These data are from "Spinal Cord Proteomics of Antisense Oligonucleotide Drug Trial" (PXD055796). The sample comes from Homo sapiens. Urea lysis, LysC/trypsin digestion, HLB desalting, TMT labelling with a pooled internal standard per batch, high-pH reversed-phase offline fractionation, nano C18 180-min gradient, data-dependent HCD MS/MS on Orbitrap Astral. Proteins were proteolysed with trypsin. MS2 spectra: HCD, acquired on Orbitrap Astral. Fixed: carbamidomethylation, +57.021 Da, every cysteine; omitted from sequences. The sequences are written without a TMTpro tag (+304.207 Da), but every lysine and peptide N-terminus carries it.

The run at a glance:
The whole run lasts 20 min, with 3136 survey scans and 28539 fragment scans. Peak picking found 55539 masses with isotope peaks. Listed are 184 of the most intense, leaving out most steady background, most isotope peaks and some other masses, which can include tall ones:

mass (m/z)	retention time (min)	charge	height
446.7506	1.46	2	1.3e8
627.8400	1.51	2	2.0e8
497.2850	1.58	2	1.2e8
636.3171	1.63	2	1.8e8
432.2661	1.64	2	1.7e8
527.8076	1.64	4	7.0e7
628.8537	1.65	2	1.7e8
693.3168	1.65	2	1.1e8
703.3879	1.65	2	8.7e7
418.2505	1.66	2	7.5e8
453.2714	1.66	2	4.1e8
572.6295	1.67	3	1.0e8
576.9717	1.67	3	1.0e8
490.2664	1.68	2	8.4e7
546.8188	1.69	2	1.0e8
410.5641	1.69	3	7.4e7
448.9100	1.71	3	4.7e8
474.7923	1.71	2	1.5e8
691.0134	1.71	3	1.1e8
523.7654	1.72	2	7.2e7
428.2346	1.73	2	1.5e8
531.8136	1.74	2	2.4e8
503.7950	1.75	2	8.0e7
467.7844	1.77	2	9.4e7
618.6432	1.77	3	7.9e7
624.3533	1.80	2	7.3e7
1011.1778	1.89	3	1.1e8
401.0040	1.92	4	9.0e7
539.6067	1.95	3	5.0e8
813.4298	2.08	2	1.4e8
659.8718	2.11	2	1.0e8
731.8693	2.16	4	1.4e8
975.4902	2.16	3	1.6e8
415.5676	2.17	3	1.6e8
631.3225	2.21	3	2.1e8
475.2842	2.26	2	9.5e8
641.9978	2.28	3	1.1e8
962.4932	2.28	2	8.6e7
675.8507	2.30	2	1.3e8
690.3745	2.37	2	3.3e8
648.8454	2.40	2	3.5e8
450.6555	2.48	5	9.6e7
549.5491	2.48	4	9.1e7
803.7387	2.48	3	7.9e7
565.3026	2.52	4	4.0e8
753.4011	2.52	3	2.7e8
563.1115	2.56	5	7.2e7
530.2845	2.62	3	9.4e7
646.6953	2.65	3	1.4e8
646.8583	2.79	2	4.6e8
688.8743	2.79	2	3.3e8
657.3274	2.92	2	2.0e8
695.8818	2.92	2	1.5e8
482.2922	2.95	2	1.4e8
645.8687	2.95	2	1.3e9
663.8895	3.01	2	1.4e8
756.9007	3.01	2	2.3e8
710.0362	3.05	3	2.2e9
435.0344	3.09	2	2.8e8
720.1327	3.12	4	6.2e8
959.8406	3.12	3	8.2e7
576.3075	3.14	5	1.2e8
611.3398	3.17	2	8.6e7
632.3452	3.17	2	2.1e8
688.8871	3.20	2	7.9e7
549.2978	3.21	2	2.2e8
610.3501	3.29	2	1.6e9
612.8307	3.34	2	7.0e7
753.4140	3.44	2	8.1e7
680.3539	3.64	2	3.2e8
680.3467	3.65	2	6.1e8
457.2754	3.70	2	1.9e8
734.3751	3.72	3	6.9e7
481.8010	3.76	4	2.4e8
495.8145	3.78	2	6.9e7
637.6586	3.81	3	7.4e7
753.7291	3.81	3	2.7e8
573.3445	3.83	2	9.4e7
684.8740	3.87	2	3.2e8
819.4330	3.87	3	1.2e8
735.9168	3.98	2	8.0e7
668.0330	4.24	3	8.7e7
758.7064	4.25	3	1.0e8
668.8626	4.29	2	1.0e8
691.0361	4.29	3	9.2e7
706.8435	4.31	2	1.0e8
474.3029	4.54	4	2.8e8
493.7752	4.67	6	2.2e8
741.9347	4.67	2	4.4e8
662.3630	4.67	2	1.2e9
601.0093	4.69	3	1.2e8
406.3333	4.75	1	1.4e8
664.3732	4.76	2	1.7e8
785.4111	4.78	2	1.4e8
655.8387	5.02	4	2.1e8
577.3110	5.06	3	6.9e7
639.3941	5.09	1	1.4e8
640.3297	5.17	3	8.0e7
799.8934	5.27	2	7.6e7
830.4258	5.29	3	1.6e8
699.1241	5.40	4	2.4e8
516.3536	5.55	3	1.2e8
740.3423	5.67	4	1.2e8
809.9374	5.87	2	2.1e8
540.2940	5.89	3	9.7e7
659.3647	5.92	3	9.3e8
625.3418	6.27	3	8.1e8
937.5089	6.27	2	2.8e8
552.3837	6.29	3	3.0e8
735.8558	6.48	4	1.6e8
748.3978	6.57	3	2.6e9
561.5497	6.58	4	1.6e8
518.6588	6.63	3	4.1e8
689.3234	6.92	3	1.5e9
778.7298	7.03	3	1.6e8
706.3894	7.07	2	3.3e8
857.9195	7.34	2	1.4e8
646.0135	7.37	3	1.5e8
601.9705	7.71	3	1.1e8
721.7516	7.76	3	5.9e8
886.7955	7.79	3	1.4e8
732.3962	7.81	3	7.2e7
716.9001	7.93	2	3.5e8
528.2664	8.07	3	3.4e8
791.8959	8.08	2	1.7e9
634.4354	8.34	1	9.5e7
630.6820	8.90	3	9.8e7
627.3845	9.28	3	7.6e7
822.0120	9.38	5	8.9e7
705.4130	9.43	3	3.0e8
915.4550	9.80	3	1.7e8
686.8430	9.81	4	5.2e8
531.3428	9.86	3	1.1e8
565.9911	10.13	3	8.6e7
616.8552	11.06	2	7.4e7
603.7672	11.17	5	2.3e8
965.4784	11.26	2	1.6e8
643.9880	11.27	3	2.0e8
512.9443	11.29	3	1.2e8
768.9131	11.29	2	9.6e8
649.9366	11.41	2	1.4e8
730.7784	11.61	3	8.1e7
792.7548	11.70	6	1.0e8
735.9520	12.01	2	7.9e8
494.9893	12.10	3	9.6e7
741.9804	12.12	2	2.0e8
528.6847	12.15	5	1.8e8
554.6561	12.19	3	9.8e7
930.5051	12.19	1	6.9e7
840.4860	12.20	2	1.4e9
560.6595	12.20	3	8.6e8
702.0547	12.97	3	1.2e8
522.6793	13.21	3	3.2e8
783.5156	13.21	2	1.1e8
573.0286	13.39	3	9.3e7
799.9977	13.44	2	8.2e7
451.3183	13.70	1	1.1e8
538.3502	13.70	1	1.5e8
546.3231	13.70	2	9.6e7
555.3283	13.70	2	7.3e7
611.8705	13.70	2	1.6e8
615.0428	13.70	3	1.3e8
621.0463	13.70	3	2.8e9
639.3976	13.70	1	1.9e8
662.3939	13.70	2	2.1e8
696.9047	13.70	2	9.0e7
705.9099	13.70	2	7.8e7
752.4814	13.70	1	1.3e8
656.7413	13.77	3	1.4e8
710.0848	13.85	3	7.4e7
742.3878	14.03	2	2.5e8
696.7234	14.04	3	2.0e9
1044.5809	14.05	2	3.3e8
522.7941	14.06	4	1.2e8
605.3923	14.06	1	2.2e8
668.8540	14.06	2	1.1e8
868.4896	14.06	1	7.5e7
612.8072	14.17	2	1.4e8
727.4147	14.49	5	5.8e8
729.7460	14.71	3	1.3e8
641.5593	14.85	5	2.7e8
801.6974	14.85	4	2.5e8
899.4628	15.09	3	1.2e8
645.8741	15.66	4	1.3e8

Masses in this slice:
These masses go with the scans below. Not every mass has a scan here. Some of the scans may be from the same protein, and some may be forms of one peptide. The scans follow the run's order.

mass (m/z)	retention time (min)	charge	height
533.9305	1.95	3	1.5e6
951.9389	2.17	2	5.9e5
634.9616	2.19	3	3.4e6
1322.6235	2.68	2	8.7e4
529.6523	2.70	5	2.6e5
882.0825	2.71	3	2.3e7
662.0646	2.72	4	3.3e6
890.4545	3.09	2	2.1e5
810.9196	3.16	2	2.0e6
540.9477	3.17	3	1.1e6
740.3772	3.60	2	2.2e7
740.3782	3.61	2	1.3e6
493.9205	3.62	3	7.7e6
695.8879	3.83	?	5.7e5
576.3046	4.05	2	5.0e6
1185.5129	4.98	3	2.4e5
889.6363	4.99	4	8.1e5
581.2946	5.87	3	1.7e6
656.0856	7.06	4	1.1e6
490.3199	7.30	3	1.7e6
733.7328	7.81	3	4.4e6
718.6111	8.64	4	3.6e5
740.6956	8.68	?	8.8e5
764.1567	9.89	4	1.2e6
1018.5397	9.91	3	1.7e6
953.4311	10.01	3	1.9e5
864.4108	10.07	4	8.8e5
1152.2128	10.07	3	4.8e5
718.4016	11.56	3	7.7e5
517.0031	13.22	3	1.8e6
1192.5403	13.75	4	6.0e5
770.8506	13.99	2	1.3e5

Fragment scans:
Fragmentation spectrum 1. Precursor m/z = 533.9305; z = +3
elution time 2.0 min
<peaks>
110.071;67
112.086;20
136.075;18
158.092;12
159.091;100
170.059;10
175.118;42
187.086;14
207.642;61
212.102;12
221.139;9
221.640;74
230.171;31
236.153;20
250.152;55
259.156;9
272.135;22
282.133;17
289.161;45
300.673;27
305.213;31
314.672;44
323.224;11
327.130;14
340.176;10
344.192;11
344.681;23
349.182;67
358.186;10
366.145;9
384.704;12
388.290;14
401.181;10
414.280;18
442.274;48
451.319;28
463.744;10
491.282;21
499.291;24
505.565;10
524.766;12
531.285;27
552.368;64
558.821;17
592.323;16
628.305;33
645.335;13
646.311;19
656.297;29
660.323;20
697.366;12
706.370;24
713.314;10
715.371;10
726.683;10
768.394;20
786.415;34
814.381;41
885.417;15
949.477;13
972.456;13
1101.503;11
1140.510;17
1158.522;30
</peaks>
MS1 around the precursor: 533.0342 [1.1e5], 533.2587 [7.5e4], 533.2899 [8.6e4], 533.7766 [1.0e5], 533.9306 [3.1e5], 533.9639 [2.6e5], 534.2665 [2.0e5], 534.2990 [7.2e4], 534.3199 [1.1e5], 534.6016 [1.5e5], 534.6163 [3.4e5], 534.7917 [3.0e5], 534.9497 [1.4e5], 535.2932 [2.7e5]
Leading candidate: not identified

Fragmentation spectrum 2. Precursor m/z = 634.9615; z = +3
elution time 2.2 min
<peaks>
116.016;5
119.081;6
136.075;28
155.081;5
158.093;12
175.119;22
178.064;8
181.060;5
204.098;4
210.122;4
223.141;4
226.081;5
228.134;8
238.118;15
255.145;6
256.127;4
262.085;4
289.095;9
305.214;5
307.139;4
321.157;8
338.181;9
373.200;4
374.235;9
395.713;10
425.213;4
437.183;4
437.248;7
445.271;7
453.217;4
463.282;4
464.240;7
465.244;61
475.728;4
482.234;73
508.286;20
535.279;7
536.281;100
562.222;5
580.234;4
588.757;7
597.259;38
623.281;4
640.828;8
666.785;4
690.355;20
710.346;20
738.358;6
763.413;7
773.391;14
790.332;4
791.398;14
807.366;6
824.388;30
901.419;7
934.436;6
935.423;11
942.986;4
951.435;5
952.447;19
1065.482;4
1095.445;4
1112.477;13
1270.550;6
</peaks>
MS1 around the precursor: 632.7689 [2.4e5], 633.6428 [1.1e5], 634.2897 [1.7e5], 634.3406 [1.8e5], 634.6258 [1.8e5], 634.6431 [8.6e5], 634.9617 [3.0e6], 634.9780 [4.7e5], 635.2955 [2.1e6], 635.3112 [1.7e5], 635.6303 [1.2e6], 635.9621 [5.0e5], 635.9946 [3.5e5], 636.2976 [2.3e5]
Leading candidate: CAPGTCQNLDGSYR (99%)
Ion assignments: 136.08 [immonium Y] | 155.08 [internal PG] | 158.09 [y1-NH3] | 175.12 [y1] | 228.13 [internal NL] | 238.12 [internal PGT-H2O] | 256.13 [internal PGT] | 262.09 [internal TC] | 289.10 [internal CQ] | 305.21 [whole tag] | 321.16 [y2-NH3] | 338.18 [y2] | 425.21 [y3] | 437.25 [a1] | 465.24 [b1] | 482.23 [y4] | 508.29 [a2] | 536.28 [b2] | 580.23 [y5-NH3] | 597.26 [y5] | 690.36 [b4] | 710.35 [y6] | 763.41 [a5] | 773.39 [b5-H2O] | 791.40 [b5] | 807.37 [y7-NH3] | 824.39 [y7] | 934.44 [y8-H2O] | 935.42 [y8-NH3] | 951.44 [b6] | 952.45 [y8] | 1095.45 [y9-NH3] | 1112.48 [y9] | 1270.55 [y11]

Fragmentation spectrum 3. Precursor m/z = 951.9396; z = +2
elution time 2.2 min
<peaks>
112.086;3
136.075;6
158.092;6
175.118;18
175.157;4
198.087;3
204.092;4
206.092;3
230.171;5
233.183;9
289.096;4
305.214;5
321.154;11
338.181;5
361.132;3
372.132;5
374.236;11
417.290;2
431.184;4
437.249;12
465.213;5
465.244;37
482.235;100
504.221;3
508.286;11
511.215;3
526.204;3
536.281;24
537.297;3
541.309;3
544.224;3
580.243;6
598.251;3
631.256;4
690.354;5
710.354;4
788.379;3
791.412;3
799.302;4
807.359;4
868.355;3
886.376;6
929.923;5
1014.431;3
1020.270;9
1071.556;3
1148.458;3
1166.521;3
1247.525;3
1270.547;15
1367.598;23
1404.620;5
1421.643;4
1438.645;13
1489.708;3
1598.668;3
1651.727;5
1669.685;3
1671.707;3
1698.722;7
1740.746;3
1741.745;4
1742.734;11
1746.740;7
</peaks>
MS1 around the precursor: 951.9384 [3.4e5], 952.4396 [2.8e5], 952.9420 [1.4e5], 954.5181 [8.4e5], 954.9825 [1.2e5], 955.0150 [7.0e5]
Same neutral mass as scan 2, in a different charge state and at about the same time. The peaks in common include scan 2's b1, b2, b4, y1, y2, y4 and y11.
Leading candidate: CAPGTCQNLDGSYR (99%)
Ion assignments: 112.09 [immonium R-NH3] | 136.08 [immonium Y] | 158.09 [y1-NH3] | 175.12 [y1] | 289.10 [internal CQ] | 305.21 [whole tag] | 321.15 [y2-NH3] | 338.18 [y2] | 437.25 [a1] | 465.21 [y4-NH3] | 465.24 [b1] | 482.24 [y4] | 508.29 [a2] | 536.28 [b2] | 690.35 [b4] | 807.36 [y7-NH3] | 1270.55 [y11] | 1367.60 [y12] | 1404.62 [b10-NH3] | 1421.64 [b10] | 1438.65 [y13]

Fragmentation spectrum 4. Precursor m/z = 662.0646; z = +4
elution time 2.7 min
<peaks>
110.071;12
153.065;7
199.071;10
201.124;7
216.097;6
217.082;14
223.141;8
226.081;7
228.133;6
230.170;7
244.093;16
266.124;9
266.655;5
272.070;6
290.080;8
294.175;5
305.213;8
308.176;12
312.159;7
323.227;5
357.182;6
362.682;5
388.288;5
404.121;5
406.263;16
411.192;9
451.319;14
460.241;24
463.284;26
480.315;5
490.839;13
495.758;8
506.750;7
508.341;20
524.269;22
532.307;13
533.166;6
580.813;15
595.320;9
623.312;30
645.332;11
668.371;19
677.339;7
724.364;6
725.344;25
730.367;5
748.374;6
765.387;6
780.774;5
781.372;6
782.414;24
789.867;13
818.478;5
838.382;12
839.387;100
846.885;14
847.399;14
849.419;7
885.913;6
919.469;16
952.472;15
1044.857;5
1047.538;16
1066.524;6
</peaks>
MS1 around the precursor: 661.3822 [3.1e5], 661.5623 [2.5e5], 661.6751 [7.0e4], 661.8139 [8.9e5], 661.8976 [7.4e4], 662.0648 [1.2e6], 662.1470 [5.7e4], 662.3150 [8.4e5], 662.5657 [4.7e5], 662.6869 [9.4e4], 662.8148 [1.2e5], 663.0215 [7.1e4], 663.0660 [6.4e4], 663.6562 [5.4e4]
Leading candidate: TGCTDINECEIGAHNCGK via the M+1 peak (99%)
Ion assignments: 110.07 [immonium H] | 199.07 [internal TD-H2O] | 216.10 [internal NE-CO] | 217.08 [internal TD] | 226.08 [internal NE-H2O] | 228.13 [internal IN] | 244.09 [internal NE] | 266.12 [internal GAH] | 272.07 [internal EC-H2O] | 290.08 [internal EC] | 305.21 [whole tag] | 404.12 [internal NEC] | 406.26 [b1] | 451.32 [y1] | 460.24 [y5++] | 463.28 [b2] | 495.76 [y6++] | 508.34 [y2] | 524.27 [y7++] | 533.17 [internal NECE] | 580.81 [y8++] | 595.32 [a3] | 623.31 [b3] | 645.33 [y9++] | 668.37 [y3] | 724.36 [b4] | 725.34 [y10++] | 765.39 [y4-NH3] | 782.41 [y4] | 789.87 [y11++] | 838.38 [y12-NH3++] | 839.39 [b5] | 846.89 [y12++] | 919.47 [y5] | 952.47 [b6] | 1047.54 [y7] | 1066.52 [b7]

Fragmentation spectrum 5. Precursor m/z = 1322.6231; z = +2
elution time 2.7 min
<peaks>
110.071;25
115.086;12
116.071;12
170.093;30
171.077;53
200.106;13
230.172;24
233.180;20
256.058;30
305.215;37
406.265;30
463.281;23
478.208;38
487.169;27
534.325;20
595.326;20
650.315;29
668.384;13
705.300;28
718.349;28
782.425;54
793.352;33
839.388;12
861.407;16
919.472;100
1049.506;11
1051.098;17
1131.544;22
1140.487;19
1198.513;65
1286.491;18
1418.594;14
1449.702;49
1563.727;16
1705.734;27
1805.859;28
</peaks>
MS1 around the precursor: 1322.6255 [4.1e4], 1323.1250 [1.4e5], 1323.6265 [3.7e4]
Leading candidate: TGCTDINECEIGAHNCGK (90%)
Ion assignments: 110.07 [immonium H] | 305.22 [whole tag] | 406.27 [b1] | 463.28 [b2] | 595.33 [a3] | 668.38 [y3] | 782.43 [y4] | 839.39 [b5] | 919.47 [y5] | 1049.51 [b7-NH3] | 1449.70 [y10] | 1805.86 [y13]

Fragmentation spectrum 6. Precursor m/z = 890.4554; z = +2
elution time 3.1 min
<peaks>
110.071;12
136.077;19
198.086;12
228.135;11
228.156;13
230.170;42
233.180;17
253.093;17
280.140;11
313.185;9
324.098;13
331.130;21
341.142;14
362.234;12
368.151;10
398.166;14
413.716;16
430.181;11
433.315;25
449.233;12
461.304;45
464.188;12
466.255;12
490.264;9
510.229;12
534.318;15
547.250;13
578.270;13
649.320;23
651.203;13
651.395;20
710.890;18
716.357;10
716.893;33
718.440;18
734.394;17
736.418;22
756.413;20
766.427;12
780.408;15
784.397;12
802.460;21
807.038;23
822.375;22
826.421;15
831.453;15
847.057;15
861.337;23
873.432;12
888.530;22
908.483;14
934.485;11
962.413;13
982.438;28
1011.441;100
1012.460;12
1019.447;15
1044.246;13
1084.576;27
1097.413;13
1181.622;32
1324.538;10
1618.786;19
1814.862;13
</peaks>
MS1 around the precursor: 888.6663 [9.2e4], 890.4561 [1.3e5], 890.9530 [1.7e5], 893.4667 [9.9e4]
Leading candidate: GVCYTEDEAK (75%)
Ion assignments: 136.08 [immonium Y] | 362.23 [b1] | 433.32 [a2] | 461.30 [b2] | 651.40 [y3] | 766.43 [y4] | 784.40 [b4]

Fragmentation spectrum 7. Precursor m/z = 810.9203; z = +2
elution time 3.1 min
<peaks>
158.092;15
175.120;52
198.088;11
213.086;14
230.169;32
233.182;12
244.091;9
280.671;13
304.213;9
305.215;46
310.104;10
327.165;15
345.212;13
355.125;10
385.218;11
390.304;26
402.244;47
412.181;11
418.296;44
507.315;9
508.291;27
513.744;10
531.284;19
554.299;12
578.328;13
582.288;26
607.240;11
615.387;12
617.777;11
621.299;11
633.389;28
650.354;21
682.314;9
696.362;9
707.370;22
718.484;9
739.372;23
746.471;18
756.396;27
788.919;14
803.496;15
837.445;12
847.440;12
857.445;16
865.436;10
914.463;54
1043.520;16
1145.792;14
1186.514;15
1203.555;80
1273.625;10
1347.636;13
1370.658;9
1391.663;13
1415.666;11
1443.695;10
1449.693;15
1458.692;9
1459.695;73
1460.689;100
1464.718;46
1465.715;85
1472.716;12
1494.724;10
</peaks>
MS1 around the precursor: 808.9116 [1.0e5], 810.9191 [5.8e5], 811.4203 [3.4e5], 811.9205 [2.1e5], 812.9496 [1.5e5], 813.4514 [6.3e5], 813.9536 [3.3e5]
Leading candidate: LCEGTPQEGGLR (99%)
Ion assignments: 158.09 [y1-NH3] | 175.12 [y1] | 244.09 [internal EGG] | 305.22 [whole tag] | 327.17 [internal TPQ] | 385.22 [y4-NH3] | 390.30 [a1] | 402.24 [y4] | 412.18 [internal PQEG] | 418.30 [b1] | 513.74 [y10-NH3++] | 531.28 [y5] | 578.33 [b2] | 582.29 [internal PQEGGL] | 707.37 [b3] | 739.37 [y7-NH3] | 756.40 [y7] | 837.45 [a5] | 847.44 [b5-H2O] | 857.45 [y8] | 865.44 [b5] | 914.46 [y9] | 1043.52 [y10] | 1186.51 [y11-NH3] | 1203.56 [y11]

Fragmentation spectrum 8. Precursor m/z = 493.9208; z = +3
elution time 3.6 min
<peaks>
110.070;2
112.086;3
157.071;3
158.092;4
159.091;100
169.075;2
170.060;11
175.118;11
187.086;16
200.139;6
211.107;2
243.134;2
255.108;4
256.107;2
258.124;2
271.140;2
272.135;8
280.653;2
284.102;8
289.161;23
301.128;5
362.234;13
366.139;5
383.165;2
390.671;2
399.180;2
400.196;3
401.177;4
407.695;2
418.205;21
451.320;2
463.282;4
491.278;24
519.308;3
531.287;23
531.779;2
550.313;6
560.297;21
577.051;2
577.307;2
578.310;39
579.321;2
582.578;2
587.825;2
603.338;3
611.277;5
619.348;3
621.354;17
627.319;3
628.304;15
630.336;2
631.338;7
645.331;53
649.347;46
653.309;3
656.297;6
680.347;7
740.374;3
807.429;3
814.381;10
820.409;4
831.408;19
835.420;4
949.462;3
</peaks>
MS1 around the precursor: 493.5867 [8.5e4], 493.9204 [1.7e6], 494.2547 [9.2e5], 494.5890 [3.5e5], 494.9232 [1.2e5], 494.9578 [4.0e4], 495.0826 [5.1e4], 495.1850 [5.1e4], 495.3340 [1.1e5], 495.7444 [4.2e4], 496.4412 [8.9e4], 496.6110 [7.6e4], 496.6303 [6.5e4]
Leading candidate: GESAWNLENR (99%)
Ion assignments: 112.09 [immonium R-NH3] | 158.09 [y1-NH3] | 159.09 [immonium W] | 175.12 [y1] | 243.13 [internal LE] | 258.12 [internal AW] | 272.14 [y2-NH3] | 289.16 [y2] | 301.13 [internal WN] | 362.23 [b1] | 400.20 [y3-H2O] | 401.18 [y3-NH3] | 407.70 [y6-NH3++] | 418.21 [y3] | 463.28 [a2] | 491.28 [b2] | 531.29 [y4] | 550.31 [a3] | 560.30 [b3-H2O] | 578.31 [b3] | 621.35 [a4] | 627.32 [y5-H2O] | 628.30 [y5-NH3] | 631.34 [b4-H2O] | 645.33 [y5] | 649.35 [b4] | 740.37 [parent++] | 807.43 [a5] | 814.38 [y6-NH3] | 831.41 [y6] | 835.42 [b5] | 949.46 [b6]

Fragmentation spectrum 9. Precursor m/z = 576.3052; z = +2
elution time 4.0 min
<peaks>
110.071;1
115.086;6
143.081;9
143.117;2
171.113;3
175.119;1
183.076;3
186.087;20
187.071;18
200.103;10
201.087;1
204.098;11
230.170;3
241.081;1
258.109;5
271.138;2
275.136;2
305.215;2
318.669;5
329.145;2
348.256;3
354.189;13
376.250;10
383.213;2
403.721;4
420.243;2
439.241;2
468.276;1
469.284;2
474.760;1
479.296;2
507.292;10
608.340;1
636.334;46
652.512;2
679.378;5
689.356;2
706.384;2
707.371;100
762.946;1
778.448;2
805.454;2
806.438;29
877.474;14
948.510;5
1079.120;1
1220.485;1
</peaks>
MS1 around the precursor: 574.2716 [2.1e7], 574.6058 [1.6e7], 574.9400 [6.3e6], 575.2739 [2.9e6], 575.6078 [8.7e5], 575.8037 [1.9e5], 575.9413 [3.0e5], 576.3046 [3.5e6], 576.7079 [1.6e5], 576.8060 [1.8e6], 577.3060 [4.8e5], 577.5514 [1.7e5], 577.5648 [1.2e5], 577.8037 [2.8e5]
Leading candidate: AMEAVAAQG (99%)
Ion assignments: 115.09 [internal AA-CO] | 143.08 [internal AA] | 143.12 [internal AV-CO] | 171.11 [internal AV] | 183.08 [internal EA-H2O] | 186.09 [y2-H2O] | 187.07 [y2-NH3] | 200.10 [internal AQ] | 201.09 [internal EA] | 204.10 [y2] | 258.11 [y3-NH3] | 271.14 [internal AAQ] | 275.14 [y3] | 305.22 [whole tag] | 329.15 [y4-NH3] | 348.26 [a1] | 376.25 [b1] | 479.30 [a2] | 507.29 [b2] | 608.34 [a3] | 636.33 [b3] | 679.38 [a4] | 689.36 [b4-H2O] | 707.37 [b4] | 778.45 [a5] | 806.44 [b5] | 877.47 [b6] | 948.51 [b7]

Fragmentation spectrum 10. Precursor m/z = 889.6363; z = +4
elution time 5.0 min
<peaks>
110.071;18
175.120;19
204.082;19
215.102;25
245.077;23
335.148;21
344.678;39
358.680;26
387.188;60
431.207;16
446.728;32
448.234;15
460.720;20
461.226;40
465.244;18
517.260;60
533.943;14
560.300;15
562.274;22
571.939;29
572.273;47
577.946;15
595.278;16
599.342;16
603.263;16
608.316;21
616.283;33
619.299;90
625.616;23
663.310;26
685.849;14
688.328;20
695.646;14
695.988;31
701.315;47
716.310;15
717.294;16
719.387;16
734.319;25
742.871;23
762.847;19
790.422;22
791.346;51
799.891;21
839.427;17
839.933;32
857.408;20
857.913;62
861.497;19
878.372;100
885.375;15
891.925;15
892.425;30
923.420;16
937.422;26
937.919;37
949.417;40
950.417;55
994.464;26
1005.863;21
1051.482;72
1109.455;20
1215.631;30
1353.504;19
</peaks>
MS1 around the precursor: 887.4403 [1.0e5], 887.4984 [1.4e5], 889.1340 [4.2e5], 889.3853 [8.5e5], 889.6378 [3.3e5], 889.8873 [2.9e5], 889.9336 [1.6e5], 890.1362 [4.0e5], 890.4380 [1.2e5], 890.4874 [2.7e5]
Leading candidate: CNHGFILSHNNDCIDVDECASGN(deam)GNLCR via the M+2 peak (90%)
Ion assignments: 110.07 [immonium H] | 175.12 [y1] | 215.10 [internal DV] | 245.08 [internal DE] | 335.15 [y2] | 358.68 [b3++] | 387.19 [b4++] | 431.21 [y3-NH3] | 448.23 [y3] | 460.72 [b5++] | 465.24 [b1] | 517.26 [b6++] | 562.27 [y4] | 571.94 [b12+++] | 572.27 [b12+++ isotope] | 608.32 [b8-H2O++] | 619.30 [y5] | 685.85 [b9++] | 701.32 [b15+++] | 717.29 [y6-NH3] | 734.32 [y6] | 742.87 [b10++] | 791.35 [y7] | 799.89 [b11++] | 857.41 [b12++] | 857.91 [b12++ isotope] | 878.37 [y8] | 937.42 [b13++] | 937.92 [b13++ isotope] | 949.42 [y9] | 950.42 [y9 isotope] | 1051.48 [b15++] | 1109.46 [y10] | 1215.63 [b8-H2O] | 1353.50 [y12]

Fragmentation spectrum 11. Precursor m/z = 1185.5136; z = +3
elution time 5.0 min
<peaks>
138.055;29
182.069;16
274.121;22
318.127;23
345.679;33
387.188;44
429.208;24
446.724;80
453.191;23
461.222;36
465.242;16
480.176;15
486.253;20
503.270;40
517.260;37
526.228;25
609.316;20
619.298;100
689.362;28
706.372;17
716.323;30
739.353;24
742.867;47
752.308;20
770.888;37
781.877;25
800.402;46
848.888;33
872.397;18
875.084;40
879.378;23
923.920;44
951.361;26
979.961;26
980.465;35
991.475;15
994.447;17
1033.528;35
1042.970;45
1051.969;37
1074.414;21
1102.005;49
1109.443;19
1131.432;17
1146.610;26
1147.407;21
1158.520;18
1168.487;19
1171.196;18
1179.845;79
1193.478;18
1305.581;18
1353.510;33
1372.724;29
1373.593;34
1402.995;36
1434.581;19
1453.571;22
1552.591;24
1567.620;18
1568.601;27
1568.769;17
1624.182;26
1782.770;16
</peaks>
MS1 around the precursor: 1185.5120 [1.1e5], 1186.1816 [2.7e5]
Leading candidate: CNHGFILSHNNDCIDVDECASGN(deam)GNLCR via the M+1 peak (55%)
Ion assignments: 318.13 [y2-NH3] | 387.19 [b4++] | 465.24 [b1] | 517.26 [b6++] | 619.30 [y5] | 742.87 [b10++] | 848.89 [b12-NH3++] | 1033.53 [b6] | 1042.97 [b15-NH3++] | 1109.44 [y10] | 1146.61 [b7] | 1158.52 [b17++] | 1353.51 [y12] | 1373.59 [b21-NH3++] | 1434.58 [y13-H2O] | 1567.62 [y14]

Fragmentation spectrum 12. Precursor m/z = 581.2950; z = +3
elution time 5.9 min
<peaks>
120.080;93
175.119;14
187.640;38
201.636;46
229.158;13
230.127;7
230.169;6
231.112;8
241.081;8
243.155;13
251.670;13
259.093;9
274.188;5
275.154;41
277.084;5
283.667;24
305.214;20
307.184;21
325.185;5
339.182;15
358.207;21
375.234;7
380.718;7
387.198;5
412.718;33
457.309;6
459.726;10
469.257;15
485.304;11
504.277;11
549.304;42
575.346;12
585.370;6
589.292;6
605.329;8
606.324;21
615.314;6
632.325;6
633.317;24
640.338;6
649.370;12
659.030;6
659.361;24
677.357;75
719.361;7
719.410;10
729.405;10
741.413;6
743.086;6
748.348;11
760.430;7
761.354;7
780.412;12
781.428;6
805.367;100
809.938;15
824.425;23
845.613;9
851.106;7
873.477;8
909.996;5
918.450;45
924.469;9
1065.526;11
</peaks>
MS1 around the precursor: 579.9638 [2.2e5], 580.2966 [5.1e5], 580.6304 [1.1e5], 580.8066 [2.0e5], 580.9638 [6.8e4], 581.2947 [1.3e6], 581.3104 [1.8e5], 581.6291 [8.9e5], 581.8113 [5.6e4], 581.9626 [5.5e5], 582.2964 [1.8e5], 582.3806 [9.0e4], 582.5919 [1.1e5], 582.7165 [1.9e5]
Leading candidate: PM(ox)QFLGDEETVR (75%); or P(ox)MQFLGDEETVR (20%)
The fragments leave the site open.
Ion assignments for the first candidate: 120.08 [immonium F] | 175.12 [y1] | 241.08 [internal EE-H2O] | 259.09 [internal EE] | 274.19 [y2] | 305.21 [whole tag] | 358.21 [y3-NH3] | 375.23 [y3] | 459.73 [y8++] | 485.30 [b2-CH4SO] | 504.28 [y4] | 549.30 [b2] | 615.31 [y5-H2O] | 633.32 [y5] | 649.37 [a3] | 659.36 [b3-H2O] | 677.36 [b3] | 748.35 [y6] | 760.43 [b4-CH4SO] | 805.37 [y7] | 824.43 [b4] | 918.45 [y8] | 1065.53 [y9]

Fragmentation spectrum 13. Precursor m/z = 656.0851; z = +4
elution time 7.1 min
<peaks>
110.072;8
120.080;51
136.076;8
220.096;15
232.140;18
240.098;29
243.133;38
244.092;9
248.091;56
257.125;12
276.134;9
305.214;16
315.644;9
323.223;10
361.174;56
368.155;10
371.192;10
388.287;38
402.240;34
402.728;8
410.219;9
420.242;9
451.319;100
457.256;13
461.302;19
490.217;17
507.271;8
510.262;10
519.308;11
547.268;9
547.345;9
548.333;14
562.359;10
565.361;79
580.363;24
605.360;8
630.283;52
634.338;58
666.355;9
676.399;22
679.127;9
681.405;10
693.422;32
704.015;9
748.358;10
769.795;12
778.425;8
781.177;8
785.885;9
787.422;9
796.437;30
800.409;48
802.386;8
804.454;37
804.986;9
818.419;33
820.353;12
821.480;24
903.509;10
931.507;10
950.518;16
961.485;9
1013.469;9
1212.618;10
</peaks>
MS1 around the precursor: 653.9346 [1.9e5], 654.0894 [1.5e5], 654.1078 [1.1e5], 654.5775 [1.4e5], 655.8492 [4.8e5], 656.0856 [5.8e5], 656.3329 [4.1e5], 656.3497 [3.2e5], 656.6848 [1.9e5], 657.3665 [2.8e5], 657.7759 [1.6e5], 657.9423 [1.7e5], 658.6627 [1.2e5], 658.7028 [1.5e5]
Leading candidate: DVDPSLSSATAGGSFQDTEK via the M+1 peak (90%)
Ion assignments: 120.08 [immonium F] | 305.21 [whole tag] | 420.24 [b1] | 451.32 [y1] | 519.31 [b2] | 562.36 [y2-H2O] | 580.36 [y2] | 634.34 [b3] | 681.41 [y3] | 778.43 [y4-H2O] | 796.44 [y4] | 800.41 [b5-H2O] | 818.42 [b5] | 903.51 [a6] | 931.51 [b6]

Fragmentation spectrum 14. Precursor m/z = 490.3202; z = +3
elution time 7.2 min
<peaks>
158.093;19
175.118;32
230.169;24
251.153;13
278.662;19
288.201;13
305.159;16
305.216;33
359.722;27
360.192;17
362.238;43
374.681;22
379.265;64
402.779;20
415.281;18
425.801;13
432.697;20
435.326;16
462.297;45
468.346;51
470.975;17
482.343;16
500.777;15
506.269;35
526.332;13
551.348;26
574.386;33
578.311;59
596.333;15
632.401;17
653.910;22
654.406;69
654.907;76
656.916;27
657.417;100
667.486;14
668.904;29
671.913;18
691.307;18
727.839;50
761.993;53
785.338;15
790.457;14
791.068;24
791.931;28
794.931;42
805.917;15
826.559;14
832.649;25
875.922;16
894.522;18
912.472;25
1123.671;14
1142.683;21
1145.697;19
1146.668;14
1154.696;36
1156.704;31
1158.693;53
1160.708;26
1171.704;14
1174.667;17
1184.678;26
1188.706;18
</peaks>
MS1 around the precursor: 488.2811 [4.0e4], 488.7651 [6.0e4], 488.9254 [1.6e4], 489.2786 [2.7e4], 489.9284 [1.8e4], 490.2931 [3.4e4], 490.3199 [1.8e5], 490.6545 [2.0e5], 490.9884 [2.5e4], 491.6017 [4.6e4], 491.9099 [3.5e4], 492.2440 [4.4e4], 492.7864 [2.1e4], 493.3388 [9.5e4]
Leading candidate: IKLPSFR (90%)
Ion assignments: 158.09 [y1-NH3] | 175.12 [y1] | 305.16 [y2-NH3] | 425.80 [b2++] | 482.34 [b3++] | 506.27 [y4] | 526.33 [y6++] | 574.39 [b5++]

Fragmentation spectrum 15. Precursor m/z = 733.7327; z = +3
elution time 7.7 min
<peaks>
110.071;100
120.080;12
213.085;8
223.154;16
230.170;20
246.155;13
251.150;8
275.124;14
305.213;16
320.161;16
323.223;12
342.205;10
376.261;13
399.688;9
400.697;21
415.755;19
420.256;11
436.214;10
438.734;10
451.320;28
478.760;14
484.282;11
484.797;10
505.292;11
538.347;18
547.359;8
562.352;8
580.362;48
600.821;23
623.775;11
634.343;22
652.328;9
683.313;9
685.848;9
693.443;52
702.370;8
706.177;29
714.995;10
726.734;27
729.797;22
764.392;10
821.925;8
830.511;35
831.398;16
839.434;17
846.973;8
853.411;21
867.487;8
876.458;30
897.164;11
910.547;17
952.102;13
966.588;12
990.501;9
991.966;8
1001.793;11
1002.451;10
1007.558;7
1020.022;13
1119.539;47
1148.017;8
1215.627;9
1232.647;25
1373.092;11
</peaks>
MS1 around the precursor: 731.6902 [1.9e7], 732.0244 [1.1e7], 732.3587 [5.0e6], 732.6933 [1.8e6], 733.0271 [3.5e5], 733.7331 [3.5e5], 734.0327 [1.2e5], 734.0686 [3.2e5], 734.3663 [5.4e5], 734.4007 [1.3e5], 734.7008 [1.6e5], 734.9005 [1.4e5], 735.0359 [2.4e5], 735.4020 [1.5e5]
Leading candidate: AEELENELHHLEK (99%)
Ion assignments: 110.07 [immonium H] | 223.15 [internal LH-CO] | 251.15 [internal LH] | 275.12 [internal HH] | 305.21 [whole tag] | 415.76 [y4++] | 451.32 [y1] | 484.28 [y5++] | 505.29 [b2] | 562.35 [y2-H2O] | 580.36 [y2] | 634.34 [b3] | 693.44 [y3] | 830.51 [y4] | 839.43 [y11-NH3++] | 876.46 [b5] | 990.50 [b6] | 1119.54 [b7] | 1232.65 [b8]

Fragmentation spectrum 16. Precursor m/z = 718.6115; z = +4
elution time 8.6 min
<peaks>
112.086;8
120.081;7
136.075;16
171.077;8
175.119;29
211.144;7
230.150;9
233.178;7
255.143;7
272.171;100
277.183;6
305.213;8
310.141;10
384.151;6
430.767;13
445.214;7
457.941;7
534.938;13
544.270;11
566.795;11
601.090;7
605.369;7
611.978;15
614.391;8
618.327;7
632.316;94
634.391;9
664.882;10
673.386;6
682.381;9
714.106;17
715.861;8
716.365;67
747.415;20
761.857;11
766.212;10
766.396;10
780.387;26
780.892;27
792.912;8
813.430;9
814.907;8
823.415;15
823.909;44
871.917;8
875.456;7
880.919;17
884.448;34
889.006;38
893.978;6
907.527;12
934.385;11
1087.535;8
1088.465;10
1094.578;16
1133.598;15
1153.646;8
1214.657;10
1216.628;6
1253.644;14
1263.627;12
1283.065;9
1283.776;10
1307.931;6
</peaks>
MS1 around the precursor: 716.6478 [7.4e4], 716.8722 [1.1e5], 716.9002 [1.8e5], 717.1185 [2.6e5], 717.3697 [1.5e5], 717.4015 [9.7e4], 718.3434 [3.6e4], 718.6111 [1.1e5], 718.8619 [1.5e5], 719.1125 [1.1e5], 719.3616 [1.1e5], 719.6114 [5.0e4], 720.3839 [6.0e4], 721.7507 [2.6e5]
Leading candidate: AEQDREVMPAQSMPLPTELGDPR (90%)
Ion assignments: 112.09 [immonium R-NH3] | 175.12 [y1] | 211.14 [internal PL] | 255.14 [y2-NH3] | 272.17 [y2] | 305.21 [whole tag] | 566.80 [b7++] | 632.32 [b8++] | 714.11 [parent-H2O++++] | 716.37 [b10++] | 780.39 [b11++] | 780.89 [b11++ isotope] | 814.91 [b12-H2O++] | 823.91 [b12++] | 880.92 [b13-NH3++] | 884.45 [y8] | 1094.58 [y10] | 1263.63 [b8]

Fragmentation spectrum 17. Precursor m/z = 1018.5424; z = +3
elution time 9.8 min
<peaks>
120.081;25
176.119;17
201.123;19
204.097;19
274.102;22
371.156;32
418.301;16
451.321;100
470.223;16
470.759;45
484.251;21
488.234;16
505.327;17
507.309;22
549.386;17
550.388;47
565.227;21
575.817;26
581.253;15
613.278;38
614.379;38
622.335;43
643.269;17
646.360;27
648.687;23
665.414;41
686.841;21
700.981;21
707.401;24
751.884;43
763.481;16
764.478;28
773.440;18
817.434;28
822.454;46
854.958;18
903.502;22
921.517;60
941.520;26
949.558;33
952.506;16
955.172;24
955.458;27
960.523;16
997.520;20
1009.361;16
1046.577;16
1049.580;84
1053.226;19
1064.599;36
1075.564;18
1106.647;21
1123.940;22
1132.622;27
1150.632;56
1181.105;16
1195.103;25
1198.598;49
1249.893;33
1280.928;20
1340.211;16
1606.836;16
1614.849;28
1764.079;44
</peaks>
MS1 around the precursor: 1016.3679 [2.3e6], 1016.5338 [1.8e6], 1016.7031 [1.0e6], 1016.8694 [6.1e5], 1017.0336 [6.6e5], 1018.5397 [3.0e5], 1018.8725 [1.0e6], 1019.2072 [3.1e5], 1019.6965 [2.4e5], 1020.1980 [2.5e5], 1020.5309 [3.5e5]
Leading candidate: TTDLSVQTPSADLEVQDGQVDVK (99%)
Ion assignments: 274.10 [internal SAD] | 371.16 [internal PSAD] | 451.32 [y1] | 507.31 [b2] | 550.39 [y2] | 622.34 [b3] | 646.36 [y9++] | 665.41 [y3] | 764.48 [y4] | 822.45 [b5] | 903.50 [b6-H2O] | 921.52 [b6] | 949.56 [y6] | 952.51 [y15++] | 1046.58 [y7-H2O] | 1049.58 [b7] | 1064.60 [y7] | 1132.62 [b8-H2O] | 1150.63 [b8]

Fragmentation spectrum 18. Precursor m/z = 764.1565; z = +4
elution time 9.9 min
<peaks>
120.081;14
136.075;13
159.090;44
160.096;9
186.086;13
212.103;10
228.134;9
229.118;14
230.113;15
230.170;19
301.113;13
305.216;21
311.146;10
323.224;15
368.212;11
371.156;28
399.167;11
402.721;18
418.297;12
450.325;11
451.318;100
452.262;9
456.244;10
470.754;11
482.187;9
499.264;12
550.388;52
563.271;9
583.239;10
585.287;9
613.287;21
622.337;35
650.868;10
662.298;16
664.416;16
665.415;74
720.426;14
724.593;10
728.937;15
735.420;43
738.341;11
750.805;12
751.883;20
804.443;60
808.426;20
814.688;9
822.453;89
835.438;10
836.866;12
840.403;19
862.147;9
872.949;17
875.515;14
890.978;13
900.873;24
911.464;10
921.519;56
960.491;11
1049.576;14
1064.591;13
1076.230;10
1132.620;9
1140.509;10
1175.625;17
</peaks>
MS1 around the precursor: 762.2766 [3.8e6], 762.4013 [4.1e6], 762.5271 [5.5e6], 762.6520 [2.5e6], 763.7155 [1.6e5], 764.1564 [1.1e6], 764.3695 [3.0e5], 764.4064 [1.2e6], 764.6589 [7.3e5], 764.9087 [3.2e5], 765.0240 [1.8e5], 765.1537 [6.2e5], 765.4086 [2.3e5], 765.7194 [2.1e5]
The same neutral mass as scan 17, in a different charge state and at about the same time. Recurring here: scan 17's b3, b5, b6, b7, y1, y2, y3 and y7.
Leading candidate: TTDLSVQTPSADLEVQDGQVDVK (90%)
Ion assignments: 186.09 [internal GQ] | 212.10 [internal QT-H2O] | 228.13 [internal VQ] | 229.12 [internal DL] | 230.11 [internal QT] | 301.11 [internal QDG] | 305.22 [whole tag] | 371.16 [internal PSAD] | 451.32 [y1] | 550.39 [y2] | 622.34 [b3] | 665.42 [y3] | 735.42 [b4] | 804.44 [b5-H2O] | 822.45 [b5] | 875.52 [y5-NH3] | 921.52 [b6] | 1049.58 [b7] | 1064.59 [y7] | 1132.62 [b8-H2O] | 1175.63 [y8-NH3]

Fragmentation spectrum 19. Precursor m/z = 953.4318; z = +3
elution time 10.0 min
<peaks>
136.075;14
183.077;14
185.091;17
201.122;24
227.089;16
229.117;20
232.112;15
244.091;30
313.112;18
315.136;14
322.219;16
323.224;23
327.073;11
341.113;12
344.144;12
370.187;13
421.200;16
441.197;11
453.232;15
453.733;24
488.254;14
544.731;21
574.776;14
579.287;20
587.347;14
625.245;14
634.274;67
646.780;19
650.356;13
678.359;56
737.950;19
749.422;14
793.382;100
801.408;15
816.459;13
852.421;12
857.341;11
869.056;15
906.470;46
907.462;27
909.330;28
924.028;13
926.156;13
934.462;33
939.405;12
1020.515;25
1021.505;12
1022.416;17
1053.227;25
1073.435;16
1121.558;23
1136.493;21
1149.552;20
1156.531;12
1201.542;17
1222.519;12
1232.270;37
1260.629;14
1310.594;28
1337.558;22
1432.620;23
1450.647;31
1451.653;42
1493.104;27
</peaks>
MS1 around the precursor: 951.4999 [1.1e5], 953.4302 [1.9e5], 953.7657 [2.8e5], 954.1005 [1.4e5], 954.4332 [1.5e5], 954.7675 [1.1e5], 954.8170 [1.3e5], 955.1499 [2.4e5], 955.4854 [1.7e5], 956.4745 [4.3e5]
Leading candidate: NCVDINECVLN(deam)SLLCDNGQCR (40%)
Ion assignments: 232.11 [y3++] | 579.29 [b2] | 634.27 [y5] | 650.36 [a3] | 678.36 [b3] | 793.38 [b4] | 906.47 [b5] | 909.33 [y7] | 1020.52 [b6] | 1022.42 [y8] | 1121.56 [a7] | 1149.55 [b7] | 1222.52 [y10] | 1337.56 [y11] | 1432.62 [y12-H2O] | 1450.65 [y12] | 1451.65 [y12 isotope]

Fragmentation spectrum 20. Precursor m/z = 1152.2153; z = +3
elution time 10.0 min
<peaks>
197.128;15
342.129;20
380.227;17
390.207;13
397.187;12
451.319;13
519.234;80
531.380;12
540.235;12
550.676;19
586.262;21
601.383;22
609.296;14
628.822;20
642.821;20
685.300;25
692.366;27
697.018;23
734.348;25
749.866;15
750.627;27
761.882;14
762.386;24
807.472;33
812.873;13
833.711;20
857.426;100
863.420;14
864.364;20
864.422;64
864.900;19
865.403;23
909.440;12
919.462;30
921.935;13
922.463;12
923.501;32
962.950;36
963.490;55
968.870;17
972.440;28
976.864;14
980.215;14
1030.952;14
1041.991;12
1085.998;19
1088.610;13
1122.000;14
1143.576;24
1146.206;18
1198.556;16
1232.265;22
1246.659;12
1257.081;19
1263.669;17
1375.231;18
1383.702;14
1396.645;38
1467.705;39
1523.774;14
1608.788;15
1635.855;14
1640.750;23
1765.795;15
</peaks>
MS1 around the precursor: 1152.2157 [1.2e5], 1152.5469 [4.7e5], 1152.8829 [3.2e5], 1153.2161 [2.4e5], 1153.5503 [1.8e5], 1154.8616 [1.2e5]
Leading candidate: GCGLGDVPVSQPCGEGIAPTPEDPLQPSCR (90%)
Ion assignments: 342.13 [internal PED] | 519.23 [y4] | 692.37 [b4] | 734.35 [y13++] | 857.43 [y7] | 864.42 [b6] | 963.49 [b7] | 972.44 [y8] | 1146.21 [parent-H2O+++] | 1198.56 [y10] | 1246.66 [b10] | 1396.65 [y12] | 1467.71 [y13]

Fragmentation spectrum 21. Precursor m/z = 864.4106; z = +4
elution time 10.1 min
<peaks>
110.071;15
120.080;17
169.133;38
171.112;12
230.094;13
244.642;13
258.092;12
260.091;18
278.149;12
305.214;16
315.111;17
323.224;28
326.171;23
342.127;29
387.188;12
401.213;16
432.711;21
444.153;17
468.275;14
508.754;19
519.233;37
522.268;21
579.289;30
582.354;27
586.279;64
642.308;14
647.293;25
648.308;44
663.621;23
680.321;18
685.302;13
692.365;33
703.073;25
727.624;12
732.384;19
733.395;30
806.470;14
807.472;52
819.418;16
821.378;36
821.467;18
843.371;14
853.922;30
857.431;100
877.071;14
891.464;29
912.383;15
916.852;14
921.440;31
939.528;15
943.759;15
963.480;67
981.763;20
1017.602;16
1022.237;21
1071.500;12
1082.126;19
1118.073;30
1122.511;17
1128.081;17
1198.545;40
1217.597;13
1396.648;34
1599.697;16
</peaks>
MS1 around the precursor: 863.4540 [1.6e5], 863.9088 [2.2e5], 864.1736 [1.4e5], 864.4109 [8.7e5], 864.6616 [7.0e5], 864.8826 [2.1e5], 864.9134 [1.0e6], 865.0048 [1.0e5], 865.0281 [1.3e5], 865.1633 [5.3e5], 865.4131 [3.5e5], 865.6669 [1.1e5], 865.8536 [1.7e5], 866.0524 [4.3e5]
The same neutral mass as scan 20, in a different charge state and at about the same time. Shared peaks include that scan's b4, b7, y4, y7, y10 and y12.
Leading candidate: GCGLGDVPVSQPCGEGIAPTPEDPLQPSCR (90%)
Ion assignments: 305.21 [whole tag] | 315.11 [internal PCG] | 326.17 [internal DPL] | 342.13 [internal PED] | 444.15 [internal PCGE] | 519.23 [y4] | 522.27 [b2] | 579.29 [b3] | 647.29 [y5] | 680.32 [internal PEDPLQ] | 692.37 [b4] | 857.43 [y7] | 963.48 [b7] | 1198.55 [y10] | 1396.65 [y12]

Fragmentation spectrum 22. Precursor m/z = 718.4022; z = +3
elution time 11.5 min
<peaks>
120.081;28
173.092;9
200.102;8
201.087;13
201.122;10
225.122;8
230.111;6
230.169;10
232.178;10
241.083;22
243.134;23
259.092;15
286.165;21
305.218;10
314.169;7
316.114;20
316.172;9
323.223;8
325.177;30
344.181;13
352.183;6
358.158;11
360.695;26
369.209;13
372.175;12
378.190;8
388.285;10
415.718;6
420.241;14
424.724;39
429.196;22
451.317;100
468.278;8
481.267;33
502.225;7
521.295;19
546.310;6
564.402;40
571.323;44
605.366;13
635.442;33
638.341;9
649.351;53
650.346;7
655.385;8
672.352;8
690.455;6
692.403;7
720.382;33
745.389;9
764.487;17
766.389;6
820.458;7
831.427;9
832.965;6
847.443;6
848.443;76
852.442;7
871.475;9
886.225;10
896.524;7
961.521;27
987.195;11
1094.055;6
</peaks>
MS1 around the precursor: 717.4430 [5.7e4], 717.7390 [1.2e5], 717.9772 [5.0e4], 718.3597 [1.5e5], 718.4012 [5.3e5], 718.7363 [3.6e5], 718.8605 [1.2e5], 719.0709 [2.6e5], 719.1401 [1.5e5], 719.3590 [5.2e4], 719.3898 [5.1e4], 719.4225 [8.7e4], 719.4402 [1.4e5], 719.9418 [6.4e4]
Leading candidate: DTQAQLAEDIEALK (99%)
Ion assignments: 314.17 [internal LAE] | 316.11 [internal AED] | 358.16 [internal EDI] | 420.24 [b1] | 429.20 [internal LAED] | 451.32 [y1] | 521.30 [b2] | 564.40 [y2] | 635.44 [y3] | 649.35 [b3] | 720.38 [b4] | 764.49 [y4] | 831.43 [b5-NH3] | 848.44 [b5] | 961.52 [b6]

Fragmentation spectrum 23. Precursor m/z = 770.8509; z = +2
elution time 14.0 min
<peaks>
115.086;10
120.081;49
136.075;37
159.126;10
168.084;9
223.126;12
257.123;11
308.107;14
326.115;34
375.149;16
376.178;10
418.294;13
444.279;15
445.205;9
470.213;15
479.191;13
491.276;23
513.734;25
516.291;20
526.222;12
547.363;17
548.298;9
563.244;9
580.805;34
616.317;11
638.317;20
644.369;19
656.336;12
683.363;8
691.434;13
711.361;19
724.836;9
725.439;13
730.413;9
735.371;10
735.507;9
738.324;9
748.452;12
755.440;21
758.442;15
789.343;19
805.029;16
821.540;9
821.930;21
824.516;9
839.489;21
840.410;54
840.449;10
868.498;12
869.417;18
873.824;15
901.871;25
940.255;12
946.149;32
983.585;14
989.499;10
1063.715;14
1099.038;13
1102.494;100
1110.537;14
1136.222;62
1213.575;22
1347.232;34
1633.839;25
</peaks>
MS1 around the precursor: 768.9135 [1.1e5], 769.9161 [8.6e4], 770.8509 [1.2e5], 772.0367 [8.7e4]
Leading candidate: DAGYEFDICF (99%)
Ion assignments: 120.08 [immonium F] | 136.08 [immonium Y] | 308.11 [y2-H2O] | 326.12 [y2] | 491.28 [b2] | 548.30 [b3] | 683.36 [a4] | 711.36 [b4] | 840.41 [b5] | 1102.49 [b7]

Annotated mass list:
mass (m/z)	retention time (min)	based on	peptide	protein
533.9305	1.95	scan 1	no label	-
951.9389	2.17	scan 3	CAPGTCQNLDGSYR	FBN1
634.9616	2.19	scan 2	CAPGTCQNLDGSYR	FBN1
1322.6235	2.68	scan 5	TGCTDINECEIGAHNCGK	FBN1
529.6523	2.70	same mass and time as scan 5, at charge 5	TGCTDINECEIGAHNCGK	FBN1
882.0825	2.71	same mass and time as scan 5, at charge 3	TGCTDINECEIGAHNCGK	FBN1
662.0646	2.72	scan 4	TGCTDINECEIGAHNCGK via the M+1 peak	FBN1
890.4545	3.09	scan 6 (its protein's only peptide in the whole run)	GVCYTEDEAK (uncertain)	CYC1, if the peptide is right (rests on one peptide)
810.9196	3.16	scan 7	LCEGTPQEGGLR	AHNAK2
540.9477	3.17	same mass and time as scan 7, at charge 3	LCEGTPQEGGLR	AHNAK2
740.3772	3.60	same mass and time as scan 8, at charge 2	GESAWNLENR	PGAM1
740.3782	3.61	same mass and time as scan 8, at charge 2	GESAWNLENR	PGAM1
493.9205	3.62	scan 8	GESAWNLENR	PGAM1
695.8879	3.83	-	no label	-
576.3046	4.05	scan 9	AMEAVAAQG	PGAM1 (or a close relative)
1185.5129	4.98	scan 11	CNHGFILSHNNDCIDVDECASGN(deam)GNLCR via the M+1 peak (uncertain)	FBN1, if the peptide is right
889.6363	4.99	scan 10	CNHGFILSHNNDCIDVDECASGN(deam)GNLCR via the M+2 peak	FBN1
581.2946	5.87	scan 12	PM(ox)QFLGDEETVR (site uncertain)	PGAM1 (or a close relative)
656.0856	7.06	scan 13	DVDPSLSSATAGGSFQDTEK via the M+1 peak	AHNAK2
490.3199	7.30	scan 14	IKLPSFR	AHNAK2
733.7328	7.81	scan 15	AEELENELHHLEK	CCDC88A
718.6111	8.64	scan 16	AEQDREVMPAQSMPLPTELGDPR	AHNAK2
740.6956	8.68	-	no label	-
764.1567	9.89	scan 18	TTDLSVQTPSADLEVQDGQVDVK	AHNAK2
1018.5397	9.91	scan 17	TTDLSVQTPSADLEVQDGQVDVK	AHNAK2
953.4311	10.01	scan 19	NCVDINECVLN(deam)SLLCDNGQCR (only a guess)	FBN1, if the peptide is right
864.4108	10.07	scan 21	GCGLGDVPVSQPCGEGIAPTPEDPLQPSCR	AHNAK2
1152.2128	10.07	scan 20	GCGLGDVPVSQPCGEGIAPTPEDPLQPSCR	AHNAK2
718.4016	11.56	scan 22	DTQAQLAEDIEALK	TMCC3
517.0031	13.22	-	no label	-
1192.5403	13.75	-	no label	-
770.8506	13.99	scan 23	DAGYEFDICF	PGAM1

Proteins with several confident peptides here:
- Scans 2, 3, 4, 5 and 10: 3 peptides of Fibrillin-1 (FBN1, P35555). These scans cover residues 1318-1335, 1916-1943 and 1984-1997 of its 2871 residues. Scans 11 and 19 may belong here too.
- Scans 7, 13, 14, 16, 17, 18, 20 and 21: 6 peptides of Protein AHNAK2 (AHNAK2, Q8IVF2). These scans cover residues 381-415, 720-742, 4958-4964, 5044-5063 and 5135-5164 of its 5795 residues.
- Scans 8, 9, 12 and 23: 4 peptides of Phosphoglycerate mutase 1 (PGAM1, P18669). These scans cover residues 12-21, 47-56, 229-240 and 242-250 of its 254 residues. 2 of the peptides could also come from a close relative.